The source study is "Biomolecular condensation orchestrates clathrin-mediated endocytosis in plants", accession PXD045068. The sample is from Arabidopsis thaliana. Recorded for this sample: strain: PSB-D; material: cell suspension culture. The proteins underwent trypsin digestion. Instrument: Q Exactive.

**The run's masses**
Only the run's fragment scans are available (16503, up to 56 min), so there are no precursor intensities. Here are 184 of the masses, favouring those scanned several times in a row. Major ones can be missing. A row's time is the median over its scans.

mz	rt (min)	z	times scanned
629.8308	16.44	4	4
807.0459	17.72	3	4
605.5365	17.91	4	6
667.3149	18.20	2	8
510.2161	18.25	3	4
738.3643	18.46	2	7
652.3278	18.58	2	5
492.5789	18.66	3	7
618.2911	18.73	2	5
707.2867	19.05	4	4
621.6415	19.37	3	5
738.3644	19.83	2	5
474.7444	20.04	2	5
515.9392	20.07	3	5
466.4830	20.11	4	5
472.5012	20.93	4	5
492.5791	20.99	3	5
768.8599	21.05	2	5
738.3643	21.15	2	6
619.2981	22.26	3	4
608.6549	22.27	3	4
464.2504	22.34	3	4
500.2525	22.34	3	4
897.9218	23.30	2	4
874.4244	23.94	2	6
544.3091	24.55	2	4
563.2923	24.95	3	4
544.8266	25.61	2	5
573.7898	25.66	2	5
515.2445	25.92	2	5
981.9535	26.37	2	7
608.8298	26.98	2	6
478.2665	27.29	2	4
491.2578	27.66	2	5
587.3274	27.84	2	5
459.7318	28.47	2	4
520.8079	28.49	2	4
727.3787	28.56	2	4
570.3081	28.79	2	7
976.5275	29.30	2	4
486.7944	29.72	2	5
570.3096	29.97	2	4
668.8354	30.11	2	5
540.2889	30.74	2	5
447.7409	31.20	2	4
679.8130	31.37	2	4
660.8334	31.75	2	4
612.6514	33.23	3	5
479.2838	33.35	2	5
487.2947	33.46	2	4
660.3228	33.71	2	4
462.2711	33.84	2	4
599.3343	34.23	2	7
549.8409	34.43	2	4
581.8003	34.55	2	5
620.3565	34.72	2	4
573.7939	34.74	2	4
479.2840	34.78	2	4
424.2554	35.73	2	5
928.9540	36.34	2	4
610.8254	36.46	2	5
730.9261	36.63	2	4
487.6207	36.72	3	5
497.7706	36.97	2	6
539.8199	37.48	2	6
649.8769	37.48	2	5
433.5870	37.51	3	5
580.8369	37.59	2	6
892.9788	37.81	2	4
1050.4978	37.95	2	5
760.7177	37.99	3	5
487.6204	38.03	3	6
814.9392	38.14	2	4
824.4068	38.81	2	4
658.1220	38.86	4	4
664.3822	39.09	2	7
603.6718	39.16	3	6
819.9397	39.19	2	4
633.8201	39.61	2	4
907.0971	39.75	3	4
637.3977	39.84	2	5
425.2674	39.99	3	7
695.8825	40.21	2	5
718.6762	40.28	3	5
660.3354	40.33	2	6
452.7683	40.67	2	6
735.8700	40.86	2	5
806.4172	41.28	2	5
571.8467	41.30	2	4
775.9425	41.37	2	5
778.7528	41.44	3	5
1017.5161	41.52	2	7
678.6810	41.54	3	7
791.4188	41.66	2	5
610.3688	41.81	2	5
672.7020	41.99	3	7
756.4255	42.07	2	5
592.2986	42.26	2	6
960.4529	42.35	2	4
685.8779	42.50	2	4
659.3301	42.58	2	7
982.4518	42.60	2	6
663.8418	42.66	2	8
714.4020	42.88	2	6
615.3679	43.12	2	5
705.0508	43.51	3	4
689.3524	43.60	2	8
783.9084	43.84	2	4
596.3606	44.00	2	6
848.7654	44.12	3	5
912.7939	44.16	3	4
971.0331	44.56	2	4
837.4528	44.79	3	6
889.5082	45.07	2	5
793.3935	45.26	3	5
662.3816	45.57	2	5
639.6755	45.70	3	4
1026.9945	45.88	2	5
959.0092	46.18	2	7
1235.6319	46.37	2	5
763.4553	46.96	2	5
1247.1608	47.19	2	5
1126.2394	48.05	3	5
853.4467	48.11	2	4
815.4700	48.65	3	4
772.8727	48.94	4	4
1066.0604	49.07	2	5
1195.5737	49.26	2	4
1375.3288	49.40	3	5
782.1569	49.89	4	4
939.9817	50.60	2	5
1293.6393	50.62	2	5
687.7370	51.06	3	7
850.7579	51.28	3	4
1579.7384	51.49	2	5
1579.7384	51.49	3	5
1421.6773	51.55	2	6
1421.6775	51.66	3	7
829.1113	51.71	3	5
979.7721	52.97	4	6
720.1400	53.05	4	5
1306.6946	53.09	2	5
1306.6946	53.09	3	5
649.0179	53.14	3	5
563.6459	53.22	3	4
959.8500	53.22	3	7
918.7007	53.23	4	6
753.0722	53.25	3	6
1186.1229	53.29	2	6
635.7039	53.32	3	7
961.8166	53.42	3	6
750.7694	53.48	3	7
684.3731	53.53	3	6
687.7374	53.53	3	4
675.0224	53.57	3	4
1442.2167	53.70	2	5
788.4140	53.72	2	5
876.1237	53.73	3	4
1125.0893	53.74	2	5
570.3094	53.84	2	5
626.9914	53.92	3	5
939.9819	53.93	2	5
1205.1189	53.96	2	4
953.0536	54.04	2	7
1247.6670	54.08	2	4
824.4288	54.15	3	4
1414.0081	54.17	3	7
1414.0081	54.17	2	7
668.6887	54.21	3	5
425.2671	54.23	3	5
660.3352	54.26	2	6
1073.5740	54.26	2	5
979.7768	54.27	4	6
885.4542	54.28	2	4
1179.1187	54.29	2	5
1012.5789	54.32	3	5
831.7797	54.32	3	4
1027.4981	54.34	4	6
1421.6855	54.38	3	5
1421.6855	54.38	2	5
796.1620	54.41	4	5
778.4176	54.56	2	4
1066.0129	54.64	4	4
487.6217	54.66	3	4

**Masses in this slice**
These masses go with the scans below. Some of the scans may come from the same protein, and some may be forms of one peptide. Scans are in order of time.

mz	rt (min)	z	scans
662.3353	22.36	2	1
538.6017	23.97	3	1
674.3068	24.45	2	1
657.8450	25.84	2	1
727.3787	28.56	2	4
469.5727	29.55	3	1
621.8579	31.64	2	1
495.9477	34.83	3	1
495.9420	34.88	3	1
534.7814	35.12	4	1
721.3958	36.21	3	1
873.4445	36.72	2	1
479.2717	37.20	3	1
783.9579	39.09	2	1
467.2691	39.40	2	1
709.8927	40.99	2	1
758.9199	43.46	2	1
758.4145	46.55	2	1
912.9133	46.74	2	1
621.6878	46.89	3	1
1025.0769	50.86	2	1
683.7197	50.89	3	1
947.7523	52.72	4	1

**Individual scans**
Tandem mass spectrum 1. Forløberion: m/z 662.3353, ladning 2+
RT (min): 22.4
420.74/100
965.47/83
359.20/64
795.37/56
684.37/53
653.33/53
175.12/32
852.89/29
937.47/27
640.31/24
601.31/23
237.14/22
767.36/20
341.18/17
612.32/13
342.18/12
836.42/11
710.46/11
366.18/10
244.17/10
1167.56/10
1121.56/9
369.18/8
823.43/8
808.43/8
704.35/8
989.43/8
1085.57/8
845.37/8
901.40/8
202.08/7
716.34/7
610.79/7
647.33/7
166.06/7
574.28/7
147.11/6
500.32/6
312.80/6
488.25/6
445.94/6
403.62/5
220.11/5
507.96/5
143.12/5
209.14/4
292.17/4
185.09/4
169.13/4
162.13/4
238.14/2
Assignment: [Gln->pyro-Glu]-QSAVDRPVEPSR, 99%
Assigned peaks:
175.12 y1
185.09 PS internal
341.18 a4
342.18 y3-NH3
359.20 y3
369.18 b4
420.74 y7++
488.25 y4
640.31 b6
653.33 precursor-H2O++
684.37 y6
836.42 b8
937.47 a9
965.47 b9

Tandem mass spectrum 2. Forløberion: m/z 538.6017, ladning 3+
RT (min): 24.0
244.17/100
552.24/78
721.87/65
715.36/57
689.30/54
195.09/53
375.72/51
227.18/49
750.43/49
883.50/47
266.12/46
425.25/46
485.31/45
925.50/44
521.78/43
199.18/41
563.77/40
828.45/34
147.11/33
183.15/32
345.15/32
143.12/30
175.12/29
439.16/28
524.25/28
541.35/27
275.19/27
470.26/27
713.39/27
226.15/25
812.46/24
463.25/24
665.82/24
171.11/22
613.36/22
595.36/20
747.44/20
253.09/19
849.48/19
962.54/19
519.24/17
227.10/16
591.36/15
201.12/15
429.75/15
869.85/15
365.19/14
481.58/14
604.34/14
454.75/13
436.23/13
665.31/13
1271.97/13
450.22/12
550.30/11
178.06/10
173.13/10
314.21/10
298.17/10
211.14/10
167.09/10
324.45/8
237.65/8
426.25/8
Assignment: HDDAIHPLSSAPEPK, 99%
Assigned peaks:
147.11 y1
226.15 y2-H2O
244.17 y2
253.09 b2
298.17 PLS internal
345.15 b6++
439.16 b4
450.22 b8++
463.25 y9++
470.26 y4
524.25 a5
552.24 b5
563.77 b11-H2O++
689.30 b6
715.36 y7
828.45 y8
925.50 y9

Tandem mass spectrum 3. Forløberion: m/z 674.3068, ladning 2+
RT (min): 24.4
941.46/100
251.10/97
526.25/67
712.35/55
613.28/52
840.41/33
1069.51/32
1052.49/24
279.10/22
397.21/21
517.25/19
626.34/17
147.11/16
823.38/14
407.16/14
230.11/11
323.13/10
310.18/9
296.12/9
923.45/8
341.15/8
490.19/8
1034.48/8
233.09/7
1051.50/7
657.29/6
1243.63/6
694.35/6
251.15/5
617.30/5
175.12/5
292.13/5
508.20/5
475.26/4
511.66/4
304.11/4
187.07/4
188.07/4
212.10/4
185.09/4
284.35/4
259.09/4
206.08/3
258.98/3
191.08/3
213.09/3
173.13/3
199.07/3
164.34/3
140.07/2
Assignment: DYQTQVSESYK, 99%
Assigned peaks:
147.11 y1
212.10 QT-H2O internal
230.11 QT internal
251.10 a2
279.10 b2
292.13 YQ internal
304.11 SES internal
310.18 y2
397.21 y3
407.16 b3
490.19 b4-H2O
508.20 b4
526.25 y4
613.28 y5
712.35 y6
823.38 y7-NH3
840.41 y7
923.45 y8-H2O
941.46 y8
1051.50 y9-H2O
1052.49 y9-NH3
1069.51 y9

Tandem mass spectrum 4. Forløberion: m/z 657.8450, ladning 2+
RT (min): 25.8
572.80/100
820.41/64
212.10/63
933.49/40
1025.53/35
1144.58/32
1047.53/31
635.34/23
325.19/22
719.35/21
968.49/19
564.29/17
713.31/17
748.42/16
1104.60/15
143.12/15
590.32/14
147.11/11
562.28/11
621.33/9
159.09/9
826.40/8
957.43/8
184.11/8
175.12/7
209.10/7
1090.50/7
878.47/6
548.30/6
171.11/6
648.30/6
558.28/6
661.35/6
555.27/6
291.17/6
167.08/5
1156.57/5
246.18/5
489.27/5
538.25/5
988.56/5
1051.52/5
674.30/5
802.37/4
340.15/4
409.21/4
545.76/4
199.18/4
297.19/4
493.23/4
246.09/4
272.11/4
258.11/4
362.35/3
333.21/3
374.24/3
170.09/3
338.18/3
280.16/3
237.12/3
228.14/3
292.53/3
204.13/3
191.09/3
Assignment: AVPNITETDQVK, 99%
Assigned peaks:
143.12 a2
147.11 y1
171.11 b2
184.11 PN-CO internal
212.10 PN internal
228.14 NI internal
246.18 y2
325.19 PNI internal
374.24 y3
489.27 y4
564.29 y10-NH3++
572.80 y10++
590.32 y5
719.35 y6
820.41 y7
933.49 y8
1047.53 y9
1051.52 b10-H2O
1144.58 y10

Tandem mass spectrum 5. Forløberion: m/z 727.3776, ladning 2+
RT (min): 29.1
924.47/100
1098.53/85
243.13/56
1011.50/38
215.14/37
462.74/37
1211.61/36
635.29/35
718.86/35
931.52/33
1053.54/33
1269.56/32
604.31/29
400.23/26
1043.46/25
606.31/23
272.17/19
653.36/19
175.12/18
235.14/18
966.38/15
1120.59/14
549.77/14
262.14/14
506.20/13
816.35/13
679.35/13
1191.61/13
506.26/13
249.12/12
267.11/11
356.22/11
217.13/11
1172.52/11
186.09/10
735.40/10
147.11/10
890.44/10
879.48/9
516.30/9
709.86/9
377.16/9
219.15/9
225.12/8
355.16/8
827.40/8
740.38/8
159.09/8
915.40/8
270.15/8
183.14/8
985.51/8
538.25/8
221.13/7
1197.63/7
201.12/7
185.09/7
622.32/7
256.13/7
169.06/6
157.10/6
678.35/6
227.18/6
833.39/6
Assignment: LEISSPSSHMLPR, 99%
Assigned peaks:
157.10 SP-CO internal
175.12 y1
185.09 SP internal
201.12 IS internal
215.14 a2
243.13 b2
272.17 y2
356.22 b3
462.74 y8++
506.26 y9++
516.30 y4
549.77 y10++
606.31 y11++
653.36 y5
718.86 precursor-NH3++
740.38 y6
924.47 y8
1011.50 y9
1098.53 y10
1211.61 y11

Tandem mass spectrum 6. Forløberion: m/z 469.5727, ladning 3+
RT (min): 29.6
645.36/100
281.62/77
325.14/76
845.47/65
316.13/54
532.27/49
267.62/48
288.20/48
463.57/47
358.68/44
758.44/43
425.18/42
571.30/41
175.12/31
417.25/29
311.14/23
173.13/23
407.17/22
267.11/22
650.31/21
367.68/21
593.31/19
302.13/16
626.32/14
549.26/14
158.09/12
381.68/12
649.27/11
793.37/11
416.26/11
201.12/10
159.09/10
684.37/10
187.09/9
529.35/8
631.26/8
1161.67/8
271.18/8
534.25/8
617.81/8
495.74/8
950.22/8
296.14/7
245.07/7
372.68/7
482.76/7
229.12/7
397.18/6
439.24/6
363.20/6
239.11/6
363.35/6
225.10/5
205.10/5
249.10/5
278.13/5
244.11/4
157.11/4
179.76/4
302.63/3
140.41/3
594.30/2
Assignment: HESAHSILDELR, 99%
Assigned peaks:
157.11 y1-H2O
158.09 y1-NH3
173.13 SI-CO internal
175.12 y1
201.12 SI internal
225.10 HS internal
229.12 LD internal
239.11 a2
245.07 DE internal
249.10 b2-H2O
267.11 b2
271.18 y2-NH3
278.13 SAH-H2O internal
281.62 b5++
288.20 y2
296.14 SAH internal
316.13 b6-H2O++
325.14 b6++
372.68 b7-H2O++
381.68 b7++
397.18 a4
407.17 b4-H2O
417.25 y3
425.18 b4
463.57 precursor-H2O+++
482.76 y8-H2O++
495.74 b9++
532.27 y4
626.32 y11-H2O++
631.26 b6-H2O
645.36 y5
649.27 b6
758.44 y6
845.47 y7

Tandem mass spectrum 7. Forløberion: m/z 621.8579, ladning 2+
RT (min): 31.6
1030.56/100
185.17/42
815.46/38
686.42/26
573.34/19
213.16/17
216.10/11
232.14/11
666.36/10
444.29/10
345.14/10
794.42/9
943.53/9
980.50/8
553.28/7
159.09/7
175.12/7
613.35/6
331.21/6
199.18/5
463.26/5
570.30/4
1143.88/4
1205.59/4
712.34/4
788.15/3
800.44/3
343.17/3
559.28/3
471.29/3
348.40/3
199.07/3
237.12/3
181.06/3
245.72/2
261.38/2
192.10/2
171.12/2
Assignment: LVSQELEIVGR, 99%
Assigned peaks:
175.12 y1
185.17 a2
213.16 b2
216.10 SQ internal
232.14 y2
331.21 y3
345.14 SQE internal
444.29 y4
463.26 y8-H2O++
573.34 y5
613.35 precursor-NH3++
686.42 y6
815.46 y7
943.53 y8
1030.56 y9

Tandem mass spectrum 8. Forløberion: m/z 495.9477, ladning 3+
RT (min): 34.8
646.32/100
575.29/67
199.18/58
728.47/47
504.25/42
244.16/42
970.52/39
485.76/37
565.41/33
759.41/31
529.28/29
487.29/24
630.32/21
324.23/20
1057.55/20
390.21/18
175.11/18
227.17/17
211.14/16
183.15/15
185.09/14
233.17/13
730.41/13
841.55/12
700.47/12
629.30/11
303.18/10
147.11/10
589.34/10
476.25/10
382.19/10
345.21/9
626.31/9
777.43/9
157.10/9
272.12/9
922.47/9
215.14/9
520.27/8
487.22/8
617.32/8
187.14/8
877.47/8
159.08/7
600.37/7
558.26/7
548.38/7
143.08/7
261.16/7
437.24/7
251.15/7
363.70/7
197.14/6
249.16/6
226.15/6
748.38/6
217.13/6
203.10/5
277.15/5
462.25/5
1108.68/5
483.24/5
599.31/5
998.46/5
Assignment: LLTTSPFHIMTPK, 90%
Assigned peaks:
147.11 y1
199.18 a2
226.15 y2-H2O
227.17 b2
244.16 y2
345.21 y3
363.70 y6++
382.19 PFH internal
437.24 y7++
476.25 y4
483.24 HIMT internal
485.76 y8++
520.27 y9-H2O++
529.28 y9++
589.34 y5
626.31 PFHIM internal
630.32 y11++
970.52 y8
1057.55 y9

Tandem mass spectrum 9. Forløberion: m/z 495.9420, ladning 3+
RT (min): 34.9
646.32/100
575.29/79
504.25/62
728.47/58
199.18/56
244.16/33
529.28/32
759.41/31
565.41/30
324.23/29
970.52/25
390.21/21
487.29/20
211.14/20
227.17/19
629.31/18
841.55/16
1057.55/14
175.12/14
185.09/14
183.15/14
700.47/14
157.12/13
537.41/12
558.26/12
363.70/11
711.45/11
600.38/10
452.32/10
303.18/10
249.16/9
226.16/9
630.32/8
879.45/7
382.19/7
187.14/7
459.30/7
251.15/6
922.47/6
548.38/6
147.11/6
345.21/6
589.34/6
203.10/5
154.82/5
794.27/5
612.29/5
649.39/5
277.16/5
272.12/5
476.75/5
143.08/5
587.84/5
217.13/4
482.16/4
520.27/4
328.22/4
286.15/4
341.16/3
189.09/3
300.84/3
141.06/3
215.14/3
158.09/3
The same precursor as scan 8 and at about the same time. Shared peaks include scan 8's y2, y3, y5, y6++, y8, y9, y9++ and y11++.
Assignment: LLTTSPFHIMTPK, 99%
Assigned peaks:
147.11 y1
199.18 a2
226.16 y2-H2O
227.17 b2
244.16 y2
328.22 b3
345.21 y3
363.70 y6++
382.19 PFH internal
476.75 y8-H2O++
520.27 y9-H2O++
529.28 y9++
589.34 y5
630.32 y11++
970.52 y8
1057.55 y9
Probably mixed in: KLPLIYLAANSGAR (3+, m/z 496.30): y3 303.18, y4 390.21, b4 452.32, y5 504.25, b5 565.41, y6 575.29, y7 646.32, b6 728.47, y8 759.41, b7 841.55, y9 922.47

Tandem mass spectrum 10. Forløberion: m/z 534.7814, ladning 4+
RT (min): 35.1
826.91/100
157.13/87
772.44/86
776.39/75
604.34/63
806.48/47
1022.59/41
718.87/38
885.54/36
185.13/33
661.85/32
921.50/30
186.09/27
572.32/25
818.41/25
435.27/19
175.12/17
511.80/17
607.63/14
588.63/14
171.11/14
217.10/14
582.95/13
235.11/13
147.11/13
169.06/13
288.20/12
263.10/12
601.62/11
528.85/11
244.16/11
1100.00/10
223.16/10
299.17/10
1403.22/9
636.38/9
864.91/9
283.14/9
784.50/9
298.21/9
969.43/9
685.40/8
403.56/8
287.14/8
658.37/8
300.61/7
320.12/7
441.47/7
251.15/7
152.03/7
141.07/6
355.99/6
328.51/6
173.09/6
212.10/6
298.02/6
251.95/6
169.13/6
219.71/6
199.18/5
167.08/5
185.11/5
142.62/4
Assignment: AILGQTDNDGQHISLHFLR with an M+1 precursor, 99%
Assigned peaks:
157.13 a2
171.11 LG internal
175.12 y1
185.13 b2
186.09 GQ internal
223.16 HI-CO internal
251.15 HI internal
288.20 y2
298.21 b3
299.17 LGQ internal
435.27 y3
511.80 y8++
572.32 y4
604.34 y10++
661.85 y11++
685.40 y5
718.87 y12++
772.44 y6
776.39 y13++
818.41 y14-NH3++
826.91 y14++
885.54 y7
1022.59 y8

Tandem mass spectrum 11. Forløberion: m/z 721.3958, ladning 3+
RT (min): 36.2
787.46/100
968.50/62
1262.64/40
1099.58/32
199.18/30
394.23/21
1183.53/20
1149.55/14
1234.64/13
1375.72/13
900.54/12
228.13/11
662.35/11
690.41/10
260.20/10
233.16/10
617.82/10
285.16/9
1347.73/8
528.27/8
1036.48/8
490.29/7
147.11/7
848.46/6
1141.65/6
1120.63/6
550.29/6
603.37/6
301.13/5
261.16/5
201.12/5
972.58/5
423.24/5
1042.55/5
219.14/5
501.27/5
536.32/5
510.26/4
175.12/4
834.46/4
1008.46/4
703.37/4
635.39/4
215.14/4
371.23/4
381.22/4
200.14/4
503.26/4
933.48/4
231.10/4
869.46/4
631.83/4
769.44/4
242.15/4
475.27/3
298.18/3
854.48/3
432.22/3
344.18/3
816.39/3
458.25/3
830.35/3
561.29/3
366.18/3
Assignment: LIAERPSSSTGYLPSITELK, 99%
Assigned peaks:
147.11 y1
199.18 a2
201.12 SI internal
215.14 IT internal
231.10 TE internal
260.20 y2
298.18 LPS internal
344.18 ITE internal
371.23 y3-H2O
394.23 y7++
490.29 y4
528.27 PSITE internal
550.29 b11++
603.37 y5
631.83 b12++
690.41 y6
769.44 y7-H2O
787.46 y7
854.48 b8
900.54 y8
968.50 y18++
1042.55 b10
1099.58 b11
1120.63 y10
1234.64 a12
1262.64 b12
1347.73 a13
1375.72 b13

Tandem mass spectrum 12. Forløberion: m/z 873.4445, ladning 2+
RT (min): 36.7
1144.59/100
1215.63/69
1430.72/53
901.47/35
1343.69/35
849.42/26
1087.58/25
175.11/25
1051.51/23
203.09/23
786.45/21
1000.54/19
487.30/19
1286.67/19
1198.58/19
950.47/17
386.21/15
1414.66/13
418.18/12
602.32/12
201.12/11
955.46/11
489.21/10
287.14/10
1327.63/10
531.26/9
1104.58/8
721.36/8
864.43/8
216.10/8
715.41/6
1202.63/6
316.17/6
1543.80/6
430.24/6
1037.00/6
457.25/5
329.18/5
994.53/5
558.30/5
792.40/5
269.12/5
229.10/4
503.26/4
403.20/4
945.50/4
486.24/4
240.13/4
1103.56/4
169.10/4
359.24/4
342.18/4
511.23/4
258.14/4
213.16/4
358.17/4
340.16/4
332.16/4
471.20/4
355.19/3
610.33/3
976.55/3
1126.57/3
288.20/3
Assignment: AMISGAAGSVDALDQAIR, 99%
Assigned peaks:
201.12 IS internal
203.09 b2
216.10 SGA internal
240.13 ISG-H2O internal
258.14 ISG internal
287.14 SGAA internal
288.20 y2
316.17 b3
329.18 ISGA internal
359.24 y3
403.20 b4
487.30 y4
503.26 a6
531.26 b6
602.32 y5
715.41 y6
786.45 y7
901.47 y8
1000.54 y9
1087.58 y10
1126.57 b13-H2O
1144.59 y11
1215.63 y12
1286.67 y13
1343.69 y14
1430.72 y15
1543.80 y16
Probably mixed in: MSLSEFTTGAYTAPGGR (2+, m/z 873.41): b3 332.16, y4 386.21, y5 457.25, y6 558.30, y7 721.36, y8 792.40, y9 849.42, y10 950.47, y11 1051.51, y12 1198.58, y14 1414.66

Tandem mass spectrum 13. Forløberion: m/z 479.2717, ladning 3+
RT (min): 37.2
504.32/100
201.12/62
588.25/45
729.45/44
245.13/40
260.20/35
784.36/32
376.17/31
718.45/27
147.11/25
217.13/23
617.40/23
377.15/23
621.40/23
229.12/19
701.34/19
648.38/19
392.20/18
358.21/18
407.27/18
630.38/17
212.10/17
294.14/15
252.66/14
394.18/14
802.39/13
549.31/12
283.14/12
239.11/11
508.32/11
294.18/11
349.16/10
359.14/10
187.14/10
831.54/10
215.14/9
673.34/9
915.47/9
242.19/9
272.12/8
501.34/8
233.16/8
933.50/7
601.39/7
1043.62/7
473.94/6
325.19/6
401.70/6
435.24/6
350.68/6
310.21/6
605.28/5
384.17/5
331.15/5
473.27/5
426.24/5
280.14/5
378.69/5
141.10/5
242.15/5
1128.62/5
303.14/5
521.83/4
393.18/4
Assignment: QQHPNLTIPFLK, 99%
Assigned peaks:
147.11 y1
187.14 LT-CO internal
212.10 PN internal
215.14 LT internal
217.13 PF-CO internal
239.11 b2-H2O
242.19 y2-H2O
245.13 PF internal
252.66 y4++
260.20 y2
294.14 b5-H2O++
303.14 b5++
325.19 PNL internal
349.16 HPN internal
350.68 b6-H2O++
358.21 IPF internal
376.17 b3-H2O
377.15 b3-NH3
394.18 b3
401.70 b7-NH3++
407.27 y3
426.24 PNLT internal
473.27 precursor-H2O+++
504.32 y4
521.83 y9++
588.25 b5-NH3
605.28 b5
617.40 y5
701.34 b6-NH3
718.45 y6
802.39 b7-NH3
831.54 y7
915.47 b8-NH3

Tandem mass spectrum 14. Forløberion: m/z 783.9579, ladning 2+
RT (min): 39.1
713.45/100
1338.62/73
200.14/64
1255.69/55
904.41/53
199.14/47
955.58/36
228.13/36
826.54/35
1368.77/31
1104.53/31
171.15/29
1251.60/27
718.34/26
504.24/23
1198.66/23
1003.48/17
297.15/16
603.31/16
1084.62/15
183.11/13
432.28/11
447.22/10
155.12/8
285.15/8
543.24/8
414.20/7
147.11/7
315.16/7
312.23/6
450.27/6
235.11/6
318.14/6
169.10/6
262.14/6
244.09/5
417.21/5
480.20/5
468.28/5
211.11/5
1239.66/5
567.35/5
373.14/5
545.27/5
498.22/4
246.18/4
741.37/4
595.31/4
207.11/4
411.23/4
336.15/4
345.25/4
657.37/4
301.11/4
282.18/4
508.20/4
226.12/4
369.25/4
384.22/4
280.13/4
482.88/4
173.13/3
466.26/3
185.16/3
Assignment: VVLGNEELPALSVVK, 99%
Assigned peaks:
147.11 y1
169.10 PA internal
171.15 a2
199.14 b2
244.09 NE internal
246.18 y2
282.18 LPA internal
285.15 LGN internal
301.11 GNE internal
312.23 b3
345.25 y3
369.25 b4
373.14 NEE internal
384.22 VLGN internal
414.20 LGNE internal
432.28 y4
466.26 b5-NH3
468.28 PALSV internal
567.35 PALSVV internal
595.31 b6-NH3
713.45 y7
741.37 b7
826.54 y8
955.58 y9
1084.62 y10
1198.66 y11
1255.69 y12
1368.77 y13
Probably mixed in: NISFTVWDVGGQDK (2+, m/z 783.38): b2 228.13, y2 262.14, b3 315.16, y4 447.22, y5 504.24, y6 603.31, y7 718.34, y8 904.41, y9 1003.48, y10 1104.53, y11 1251.60, y12 1338.62

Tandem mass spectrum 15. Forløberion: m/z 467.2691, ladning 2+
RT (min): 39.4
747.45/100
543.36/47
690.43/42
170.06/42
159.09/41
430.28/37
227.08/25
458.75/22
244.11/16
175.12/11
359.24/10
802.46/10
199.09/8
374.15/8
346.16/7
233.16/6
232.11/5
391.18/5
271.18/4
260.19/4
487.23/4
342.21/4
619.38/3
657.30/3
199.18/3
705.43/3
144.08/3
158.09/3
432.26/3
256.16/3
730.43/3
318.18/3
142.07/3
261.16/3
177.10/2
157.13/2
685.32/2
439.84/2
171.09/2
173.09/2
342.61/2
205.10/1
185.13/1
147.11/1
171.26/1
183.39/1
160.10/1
Assignment: WGFLAAIR, 99%
Assigned peaks:
158.09 y1-NH3
159.09 immonium W
175.12 y1
177.10 GF-CO internal
205.10 GF internal
233.16 FL-CO internal
244.11 b2
256.16 LAA internal
261.16 FL internal
271.18 y2-NH3
318.18 GFL internal
342.21 y3-NH3
359.24 y3
391.18 b3
430.28 y4
458.75 precursor-NH3++
543.36 y5
690.43 y6
747.45 y7

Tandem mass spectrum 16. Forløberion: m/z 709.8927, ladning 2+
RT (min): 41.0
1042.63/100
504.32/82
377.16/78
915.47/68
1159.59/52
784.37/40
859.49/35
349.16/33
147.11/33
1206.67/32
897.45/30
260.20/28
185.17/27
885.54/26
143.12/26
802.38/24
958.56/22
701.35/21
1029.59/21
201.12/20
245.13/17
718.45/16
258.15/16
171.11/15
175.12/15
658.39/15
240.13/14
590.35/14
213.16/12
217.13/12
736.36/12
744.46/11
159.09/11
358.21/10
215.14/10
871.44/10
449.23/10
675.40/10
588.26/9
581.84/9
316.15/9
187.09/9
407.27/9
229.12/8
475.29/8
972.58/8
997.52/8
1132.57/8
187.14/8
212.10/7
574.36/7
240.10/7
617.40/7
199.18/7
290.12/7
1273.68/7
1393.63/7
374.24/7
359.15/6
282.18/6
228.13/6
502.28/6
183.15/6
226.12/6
Against scan 13, this peptide measures about 17.02 Da lighter. Recurring here: scan 13's y1, y2, y3, y4, y5 and y6. Shifted by that mass: that scan's b3 to 377.16, b5 to 588.26.
Assignment: [Gln->pyro-Glu]-QQHPNLTIPFLK, 99%
Assigned peaks:
147.11 y1
187.14 LT-CO internal
212.10 a2
215.14 LT internal
217.13 PF-CO internal
228.13 NL internal
240.10 b2
245.13 PF internal
260.20 y2
349.16 a3
358.21 IPF internal
359.15 b3-H2O
377.16 b3
407.27 y3
449.23 b8-H2O++
504.32 y4
581.84 y10-NH3++
588.26 b5
590.35 y10++
617.40 y5
701.35 b6
718.45 y6
784.37 b7-H2O
802.38 b7
897.45 b8-H2O
915.47 b8
1042.63 y9
1159.59 b10
Probably mixed in: GISMAVDAVVTNLK (2+, m/z 709.39): b2 171.11, b3 258.15, y3 374.24, y4 475.29, y7 744.46, y8 859.49, y9 958.56

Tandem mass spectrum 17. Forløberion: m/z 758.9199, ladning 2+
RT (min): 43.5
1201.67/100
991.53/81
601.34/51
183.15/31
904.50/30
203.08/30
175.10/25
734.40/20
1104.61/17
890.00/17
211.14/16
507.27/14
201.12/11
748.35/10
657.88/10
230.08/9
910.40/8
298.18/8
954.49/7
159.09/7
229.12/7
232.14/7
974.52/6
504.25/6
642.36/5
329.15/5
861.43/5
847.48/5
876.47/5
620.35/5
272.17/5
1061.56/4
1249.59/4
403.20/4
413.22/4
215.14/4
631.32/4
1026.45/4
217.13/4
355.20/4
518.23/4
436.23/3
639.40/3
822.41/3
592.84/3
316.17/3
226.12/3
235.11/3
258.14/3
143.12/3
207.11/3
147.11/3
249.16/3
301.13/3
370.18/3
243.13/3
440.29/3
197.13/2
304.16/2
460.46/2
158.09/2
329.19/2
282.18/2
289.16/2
Assignment: AMLPISGINIAFNR, 99%
Assigned peaks:
158.09 y1-NH3
183.15 LP-CO internal
203.08 b2
211.14 LP internal
258.14 ISG internal
289.16 y2
298.18 PIS internal
316.17 b3
355.20 PISG internal
413.22 b4
436.23 y3
507.27 y4
601.34 y11++
620.35 y5
657.88 y12++
734.40 y6
847.48 y7
904.50 y8
991.53 y9
1104.61 y10
1201.67 y11

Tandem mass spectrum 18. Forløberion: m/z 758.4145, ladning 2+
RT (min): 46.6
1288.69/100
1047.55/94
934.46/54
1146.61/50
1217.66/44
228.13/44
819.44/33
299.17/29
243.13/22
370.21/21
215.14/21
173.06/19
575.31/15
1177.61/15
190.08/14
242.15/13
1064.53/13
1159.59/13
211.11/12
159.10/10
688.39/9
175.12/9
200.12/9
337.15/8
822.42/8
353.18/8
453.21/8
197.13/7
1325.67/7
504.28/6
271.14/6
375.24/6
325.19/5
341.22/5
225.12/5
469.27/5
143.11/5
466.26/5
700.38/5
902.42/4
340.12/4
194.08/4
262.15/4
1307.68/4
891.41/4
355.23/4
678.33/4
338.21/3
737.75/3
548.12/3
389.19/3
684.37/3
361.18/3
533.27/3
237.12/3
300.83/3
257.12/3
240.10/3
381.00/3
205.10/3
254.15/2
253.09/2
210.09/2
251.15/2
Assignment: VQAAVLDMIAEISR, 99%
Assigned peaks:
175.12 y1
211.11 b2-NH3
215.14 EI-CO internal
225.12 EI-H2O internal
228.13 b2
242.15 AAV internal
243.13 EI internal
262.15 y2
271.14 QAA internal
299.17 b3
353.18 b4-NH3
355.23 AAVL internal
370.21 b4
375.24 y3
469.27 b5
504.28 y4
575.31 y5
688.39 y6
819.44 y7
934.46 y8
1047.55 y9
1146.61 y10
1217.66 y11
1288.69 y12

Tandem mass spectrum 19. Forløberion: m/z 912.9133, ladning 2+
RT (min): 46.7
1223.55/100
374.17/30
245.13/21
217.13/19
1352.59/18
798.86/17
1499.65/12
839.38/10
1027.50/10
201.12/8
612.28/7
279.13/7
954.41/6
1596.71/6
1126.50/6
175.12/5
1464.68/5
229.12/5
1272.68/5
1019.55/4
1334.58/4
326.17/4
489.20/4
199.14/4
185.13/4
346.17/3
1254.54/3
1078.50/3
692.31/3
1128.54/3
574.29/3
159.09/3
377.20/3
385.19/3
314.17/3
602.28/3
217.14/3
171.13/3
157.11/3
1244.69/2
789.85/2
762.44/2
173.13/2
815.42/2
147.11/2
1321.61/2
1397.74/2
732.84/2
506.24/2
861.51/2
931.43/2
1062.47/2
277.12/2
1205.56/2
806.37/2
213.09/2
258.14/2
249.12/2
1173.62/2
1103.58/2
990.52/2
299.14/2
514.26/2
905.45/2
Assignment: DLPFEPTADFWEAMR, 99%
Assigned peaks:
159.09 immonium W
175.12 y1
201.12 a2
229.12 b2
245.13 PF internal
277.12 FE internal
326.17 b3
374.17 PFE internal
377.20 y3
506.24 y4
574.29 a5
602.28 b5
612.28 y10++
692.31 y5
789.85 y13-H2O++
798.86 y13++
839.38 y6
954.41 y7
1126.50 y9
1223.55 y10
1334.58 y11-H2O
1352.59 y11
1499.65 y12
1596.71 y13

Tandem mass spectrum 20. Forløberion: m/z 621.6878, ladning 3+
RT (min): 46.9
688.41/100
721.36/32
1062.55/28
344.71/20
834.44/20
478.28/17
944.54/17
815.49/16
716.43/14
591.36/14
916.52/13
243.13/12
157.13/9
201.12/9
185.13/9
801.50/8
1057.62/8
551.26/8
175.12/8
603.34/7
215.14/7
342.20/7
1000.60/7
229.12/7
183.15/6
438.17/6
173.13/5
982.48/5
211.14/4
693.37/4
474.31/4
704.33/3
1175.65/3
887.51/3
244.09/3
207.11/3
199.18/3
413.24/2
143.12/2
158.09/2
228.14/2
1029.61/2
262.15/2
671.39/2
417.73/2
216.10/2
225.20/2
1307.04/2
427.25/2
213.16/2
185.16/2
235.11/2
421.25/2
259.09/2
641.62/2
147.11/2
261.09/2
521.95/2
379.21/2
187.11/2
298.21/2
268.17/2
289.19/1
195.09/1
Assignment: NEGHLAVILDIPLGFVR, 99%
Assigned peaks:
157.13 LA-CO internal
158.09 y1-NH3
175.12 y1
183.15 IP-CO internal
185.13 LA internal
185.16 VI-CO internal
195.09 GH internal
201.12 LD-CO internal
211.14 IP internal
213.16 VI internal
216.10 a2
229.12 LD internal
244.09 b2
268.17 PLG internal
342.20 ILD internal
344.71 y6++
379.21 GHLA internal
417.73 b8++
421.25 y3
438.17 b4
478.28 y4
551.26 b5
591.36 y5
671.39 y6-NH3
688.41 y6
693.37 a7
704.33 b7-NH3
721.36 b7
801.50 y7
834.44 b8
916.52 y8
1029.61 y9
1062.55 b10
1175.65 b11

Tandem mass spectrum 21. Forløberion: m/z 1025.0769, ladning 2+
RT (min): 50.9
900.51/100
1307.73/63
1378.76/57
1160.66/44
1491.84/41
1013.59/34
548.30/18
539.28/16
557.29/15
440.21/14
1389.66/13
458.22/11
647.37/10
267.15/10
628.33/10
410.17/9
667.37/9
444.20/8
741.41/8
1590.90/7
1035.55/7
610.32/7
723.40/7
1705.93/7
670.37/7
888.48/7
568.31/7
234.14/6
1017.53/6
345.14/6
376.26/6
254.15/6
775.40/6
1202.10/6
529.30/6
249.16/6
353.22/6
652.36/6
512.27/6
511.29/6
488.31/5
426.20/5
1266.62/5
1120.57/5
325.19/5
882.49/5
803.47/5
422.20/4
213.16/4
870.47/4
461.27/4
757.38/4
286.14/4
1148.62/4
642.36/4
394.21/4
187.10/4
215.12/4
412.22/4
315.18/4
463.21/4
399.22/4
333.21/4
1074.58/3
Assignment: IGTADVLAFFLPGVVSQVSK with an M+1 precursor, 99%
Assigned peaks:
213.16 VL internal
234.14 y2
254.15 b3-H2O
286.14 ADV internal
325.19 b4-H2O
333.21 y3
345.14 GTAD internal
353.22 PGVV internal
440.21 b5-H2O
458.22 b5
461.27 y4
539.28 b6-H2O
548.30 y5
557.29 b6
568.31 PGVVSQ internal
647.37 y6
652.36 b7-H2O
670.37 b7
723.40 b8-H2O
741.41 b8
803.47 y8
870.47 b9-H2O
882.49 y9-H2O
888.48 b9
900.51 y9
1013.59 y10
1017.53 b10-H2O
1035.55 b10
1148.62 b11
1160.66 y11
1307.73 y12
1378.76 y13
1491.84 y14
1590.90 y15
1705.93 y16

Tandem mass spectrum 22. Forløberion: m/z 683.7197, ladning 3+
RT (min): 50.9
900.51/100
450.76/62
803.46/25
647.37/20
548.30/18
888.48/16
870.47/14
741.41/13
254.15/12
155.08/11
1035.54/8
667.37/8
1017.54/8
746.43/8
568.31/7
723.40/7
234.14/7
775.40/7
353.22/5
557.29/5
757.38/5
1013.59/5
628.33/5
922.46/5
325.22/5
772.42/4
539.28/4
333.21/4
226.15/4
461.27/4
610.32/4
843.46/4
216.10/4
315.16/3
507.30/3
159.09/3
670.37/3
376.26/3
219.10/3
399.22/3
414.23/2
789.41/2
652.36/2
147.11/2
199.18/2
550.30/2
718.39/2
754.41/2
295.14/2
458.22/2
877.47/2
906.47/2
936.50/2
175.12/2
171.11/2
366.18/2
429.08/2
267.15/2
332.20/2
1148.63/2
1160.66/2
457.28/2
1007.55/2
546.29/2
Assignment: IGTADVLAFFLPGVVSQVSK with an M+1 precursor, 99%
Assigned peaks:
147.11 y1
155.08 PG internal
171.11 b2
216.10 SQ internal
234.14 y2
254.15 b3-H2O
267.15 FF-CO internal
295.14 FF internal
315.16 VSQ internal
332.20 LAF internal
333.21 y3
353.22 PGVV internal
366.18 AFF internal
399.22 ADVL internal
414.23 VVSQ internal
450.76 y9++
458.22 b5
461.27 y4
507.30 y10++
539.28 b6-H2O
548.30 y5
557.29 b6
568.31 PGVVSQ internal
647.37 y6
670.37 b7
723.40 b8-H2O
741.41 b8
746.43 y7
803.46 y8
870.47 b9-H2O
888.48 b9
900.51 y9
1007.55 a10
1013.59 y10
1017.54 b10-H2O
1035.54 b10
1148.63 b11
1160.66 y11

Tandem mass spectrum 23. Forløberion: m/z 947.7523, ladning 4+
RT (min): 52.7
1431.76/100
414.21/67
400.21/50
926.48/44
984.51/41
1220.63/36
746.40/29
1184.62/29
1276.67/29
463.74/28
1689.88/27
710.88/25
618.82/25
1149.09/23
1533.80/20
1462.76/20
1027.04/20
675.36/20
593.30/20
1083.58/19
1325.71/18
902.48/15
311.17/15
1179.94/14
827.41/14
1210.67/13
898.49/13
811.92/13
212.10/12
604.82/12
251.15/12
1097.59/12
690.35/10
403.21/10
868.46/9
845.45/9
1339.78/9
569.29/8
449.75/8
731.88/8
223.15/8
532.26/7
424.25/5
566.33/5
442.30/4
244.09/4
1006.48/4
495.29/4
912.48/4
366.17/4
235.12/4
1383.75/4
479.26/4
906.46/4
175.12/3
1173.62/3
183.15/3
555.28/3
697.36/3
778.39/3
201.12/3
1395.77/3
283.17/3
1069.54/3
Assignment: HLDLNPHVPNVLAAMLSYIGVAHDILPLLEEPMR, 99%
Assigned peaks:
175.12 y1
201.12 LS internal
212.10 NP internal
223.15 a2
235.12 PH internal
251.15 b2
311.17 VPN internal
366.17 b3
403.21 y3
414.21 b7++
424.25 PNVL internal
463.74 b8++
479.26 b4
495.29 PNVLA internal
532.26 y4
566.33 PNVLAA internal
569.29 b10++
593.30 b5
618.82 b11++
675.36 b12++
690.35 b6
710.88 b13++
731.88 y12++
746.40 b14++
811.92 b15++
827.41 b7
845.45 y15++
868.46 b16++
898.49 a8
926.48 b8
984.51 y8
1027.04 y18++
1069.54 b20-H2O++
1083.58 y19++
1097.59 y9
1149.09 y20++
1179.94 y32+++
1184.62 y21++
1210.67 y10
1276.67 y23++
1325.71 y11
1431.76 y26++
1462.76 y12
1533.80 y13
1689.88 y15

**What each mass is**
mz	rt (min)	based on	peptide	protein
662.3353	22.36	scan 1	[Gln->pyro-Glu]-QSAVDRPVEPSR	PUX5
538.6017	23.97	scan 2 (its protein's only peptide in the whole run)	HDDAIHPLSSAPEPK	BOP1 (rests on one peptide)
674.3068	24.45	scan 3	DYQTQVSESYK	hypothetical protein (A0A7G2EA08)
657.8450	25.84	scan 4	AVPNITETDQVK	hypothetical protein (A0A7G2EA08)
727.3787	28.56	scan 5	LEISSPSSHMLPR	hypothetical protein (A0A7G2EA08)
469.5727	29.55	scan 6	HESAHSILDELR	hypothetical protein (A0A7G2EA08)
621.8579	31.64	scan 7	LVSQELEIVGR	hypothetical protein (A0A7G2EA08)
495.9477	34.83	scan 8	LLTTSPFHIMTPK	hypothetical protein (A0A7G2EA08)
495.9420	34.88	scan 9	LLTTSPFHIMTPK	hypothetical protein (A0A7G2EA08)
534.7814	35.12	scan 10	AILGQTDNDGQHISLHFLR with an M+1 precursor	hypothetical protein (A0A7G2EA08)
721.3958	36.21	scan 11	LIAERPSSSTGYLPSITELK	hypothetical protein (A0A7G2EA08)
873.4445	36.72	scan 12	AMISGAAGSVDALDQAIR	hypothetical protein (A0A7G2EA08)
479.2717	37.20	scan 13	QQHPNLTIPFLK	hypothetical protein (A0A7G2EA08)
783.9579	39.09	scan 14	VVLGNEELPALSVVK	hypothetical protein (A0A7G2EA08)
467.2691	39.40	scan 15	WGFLAAIR	hypothetical protein (A0A7G2EA08)
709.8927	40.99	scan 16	[Gln->pyro-Glu]-QQHPNLTIPFLK	hypothetical protein (A0A7G2EA08)
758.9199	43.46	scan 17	AMLPISGINIAFNR	RGP5
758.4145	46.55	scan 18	VQAAVLDMIAEISR	hypothetical protein (A0A7G2EA08)
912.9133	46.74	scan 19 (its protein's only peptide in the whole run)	DLPFEPTADFWEAMR	PCMP-H66 (rests on one peptide)
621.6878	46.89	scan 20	NEGHLAVILDIPLGFVR	hypothetical protein (A0A7G2EA08)
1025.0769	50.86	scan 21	IGTADVLAFFLPGVVSQVSK with an M+1 precursor	hypothetical protein (A0A7G2EA08)
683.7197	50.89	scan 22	IGTADVLAFFLPGVVSQVSK with an M+1 precursor	hypothetical protein (A0A7G2EA08)
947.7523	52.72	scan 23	HLDLNPHVPNVLAAMLSYIGVAHDILPLLEEPMR	hypothetical protein (A0A7G2EA08)

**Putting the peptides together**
- Scans 3, 4, 5, 6, 7, 8, 9, 10, 11, 12, 13, 14, 15, 16, 18, 20, 21, 22 and 23: 16 peptides of hypothetical protein (AT9943_LOCUS5896, A0A7G2EA08). These scans cover residues 192-202, 264-283, 290-307, 338-349, 425-432, 502-516, 564-583, 594-618, 652-668, 775-793, 882-938, 1148-1160 and 1193-1206 of its 1469 residues.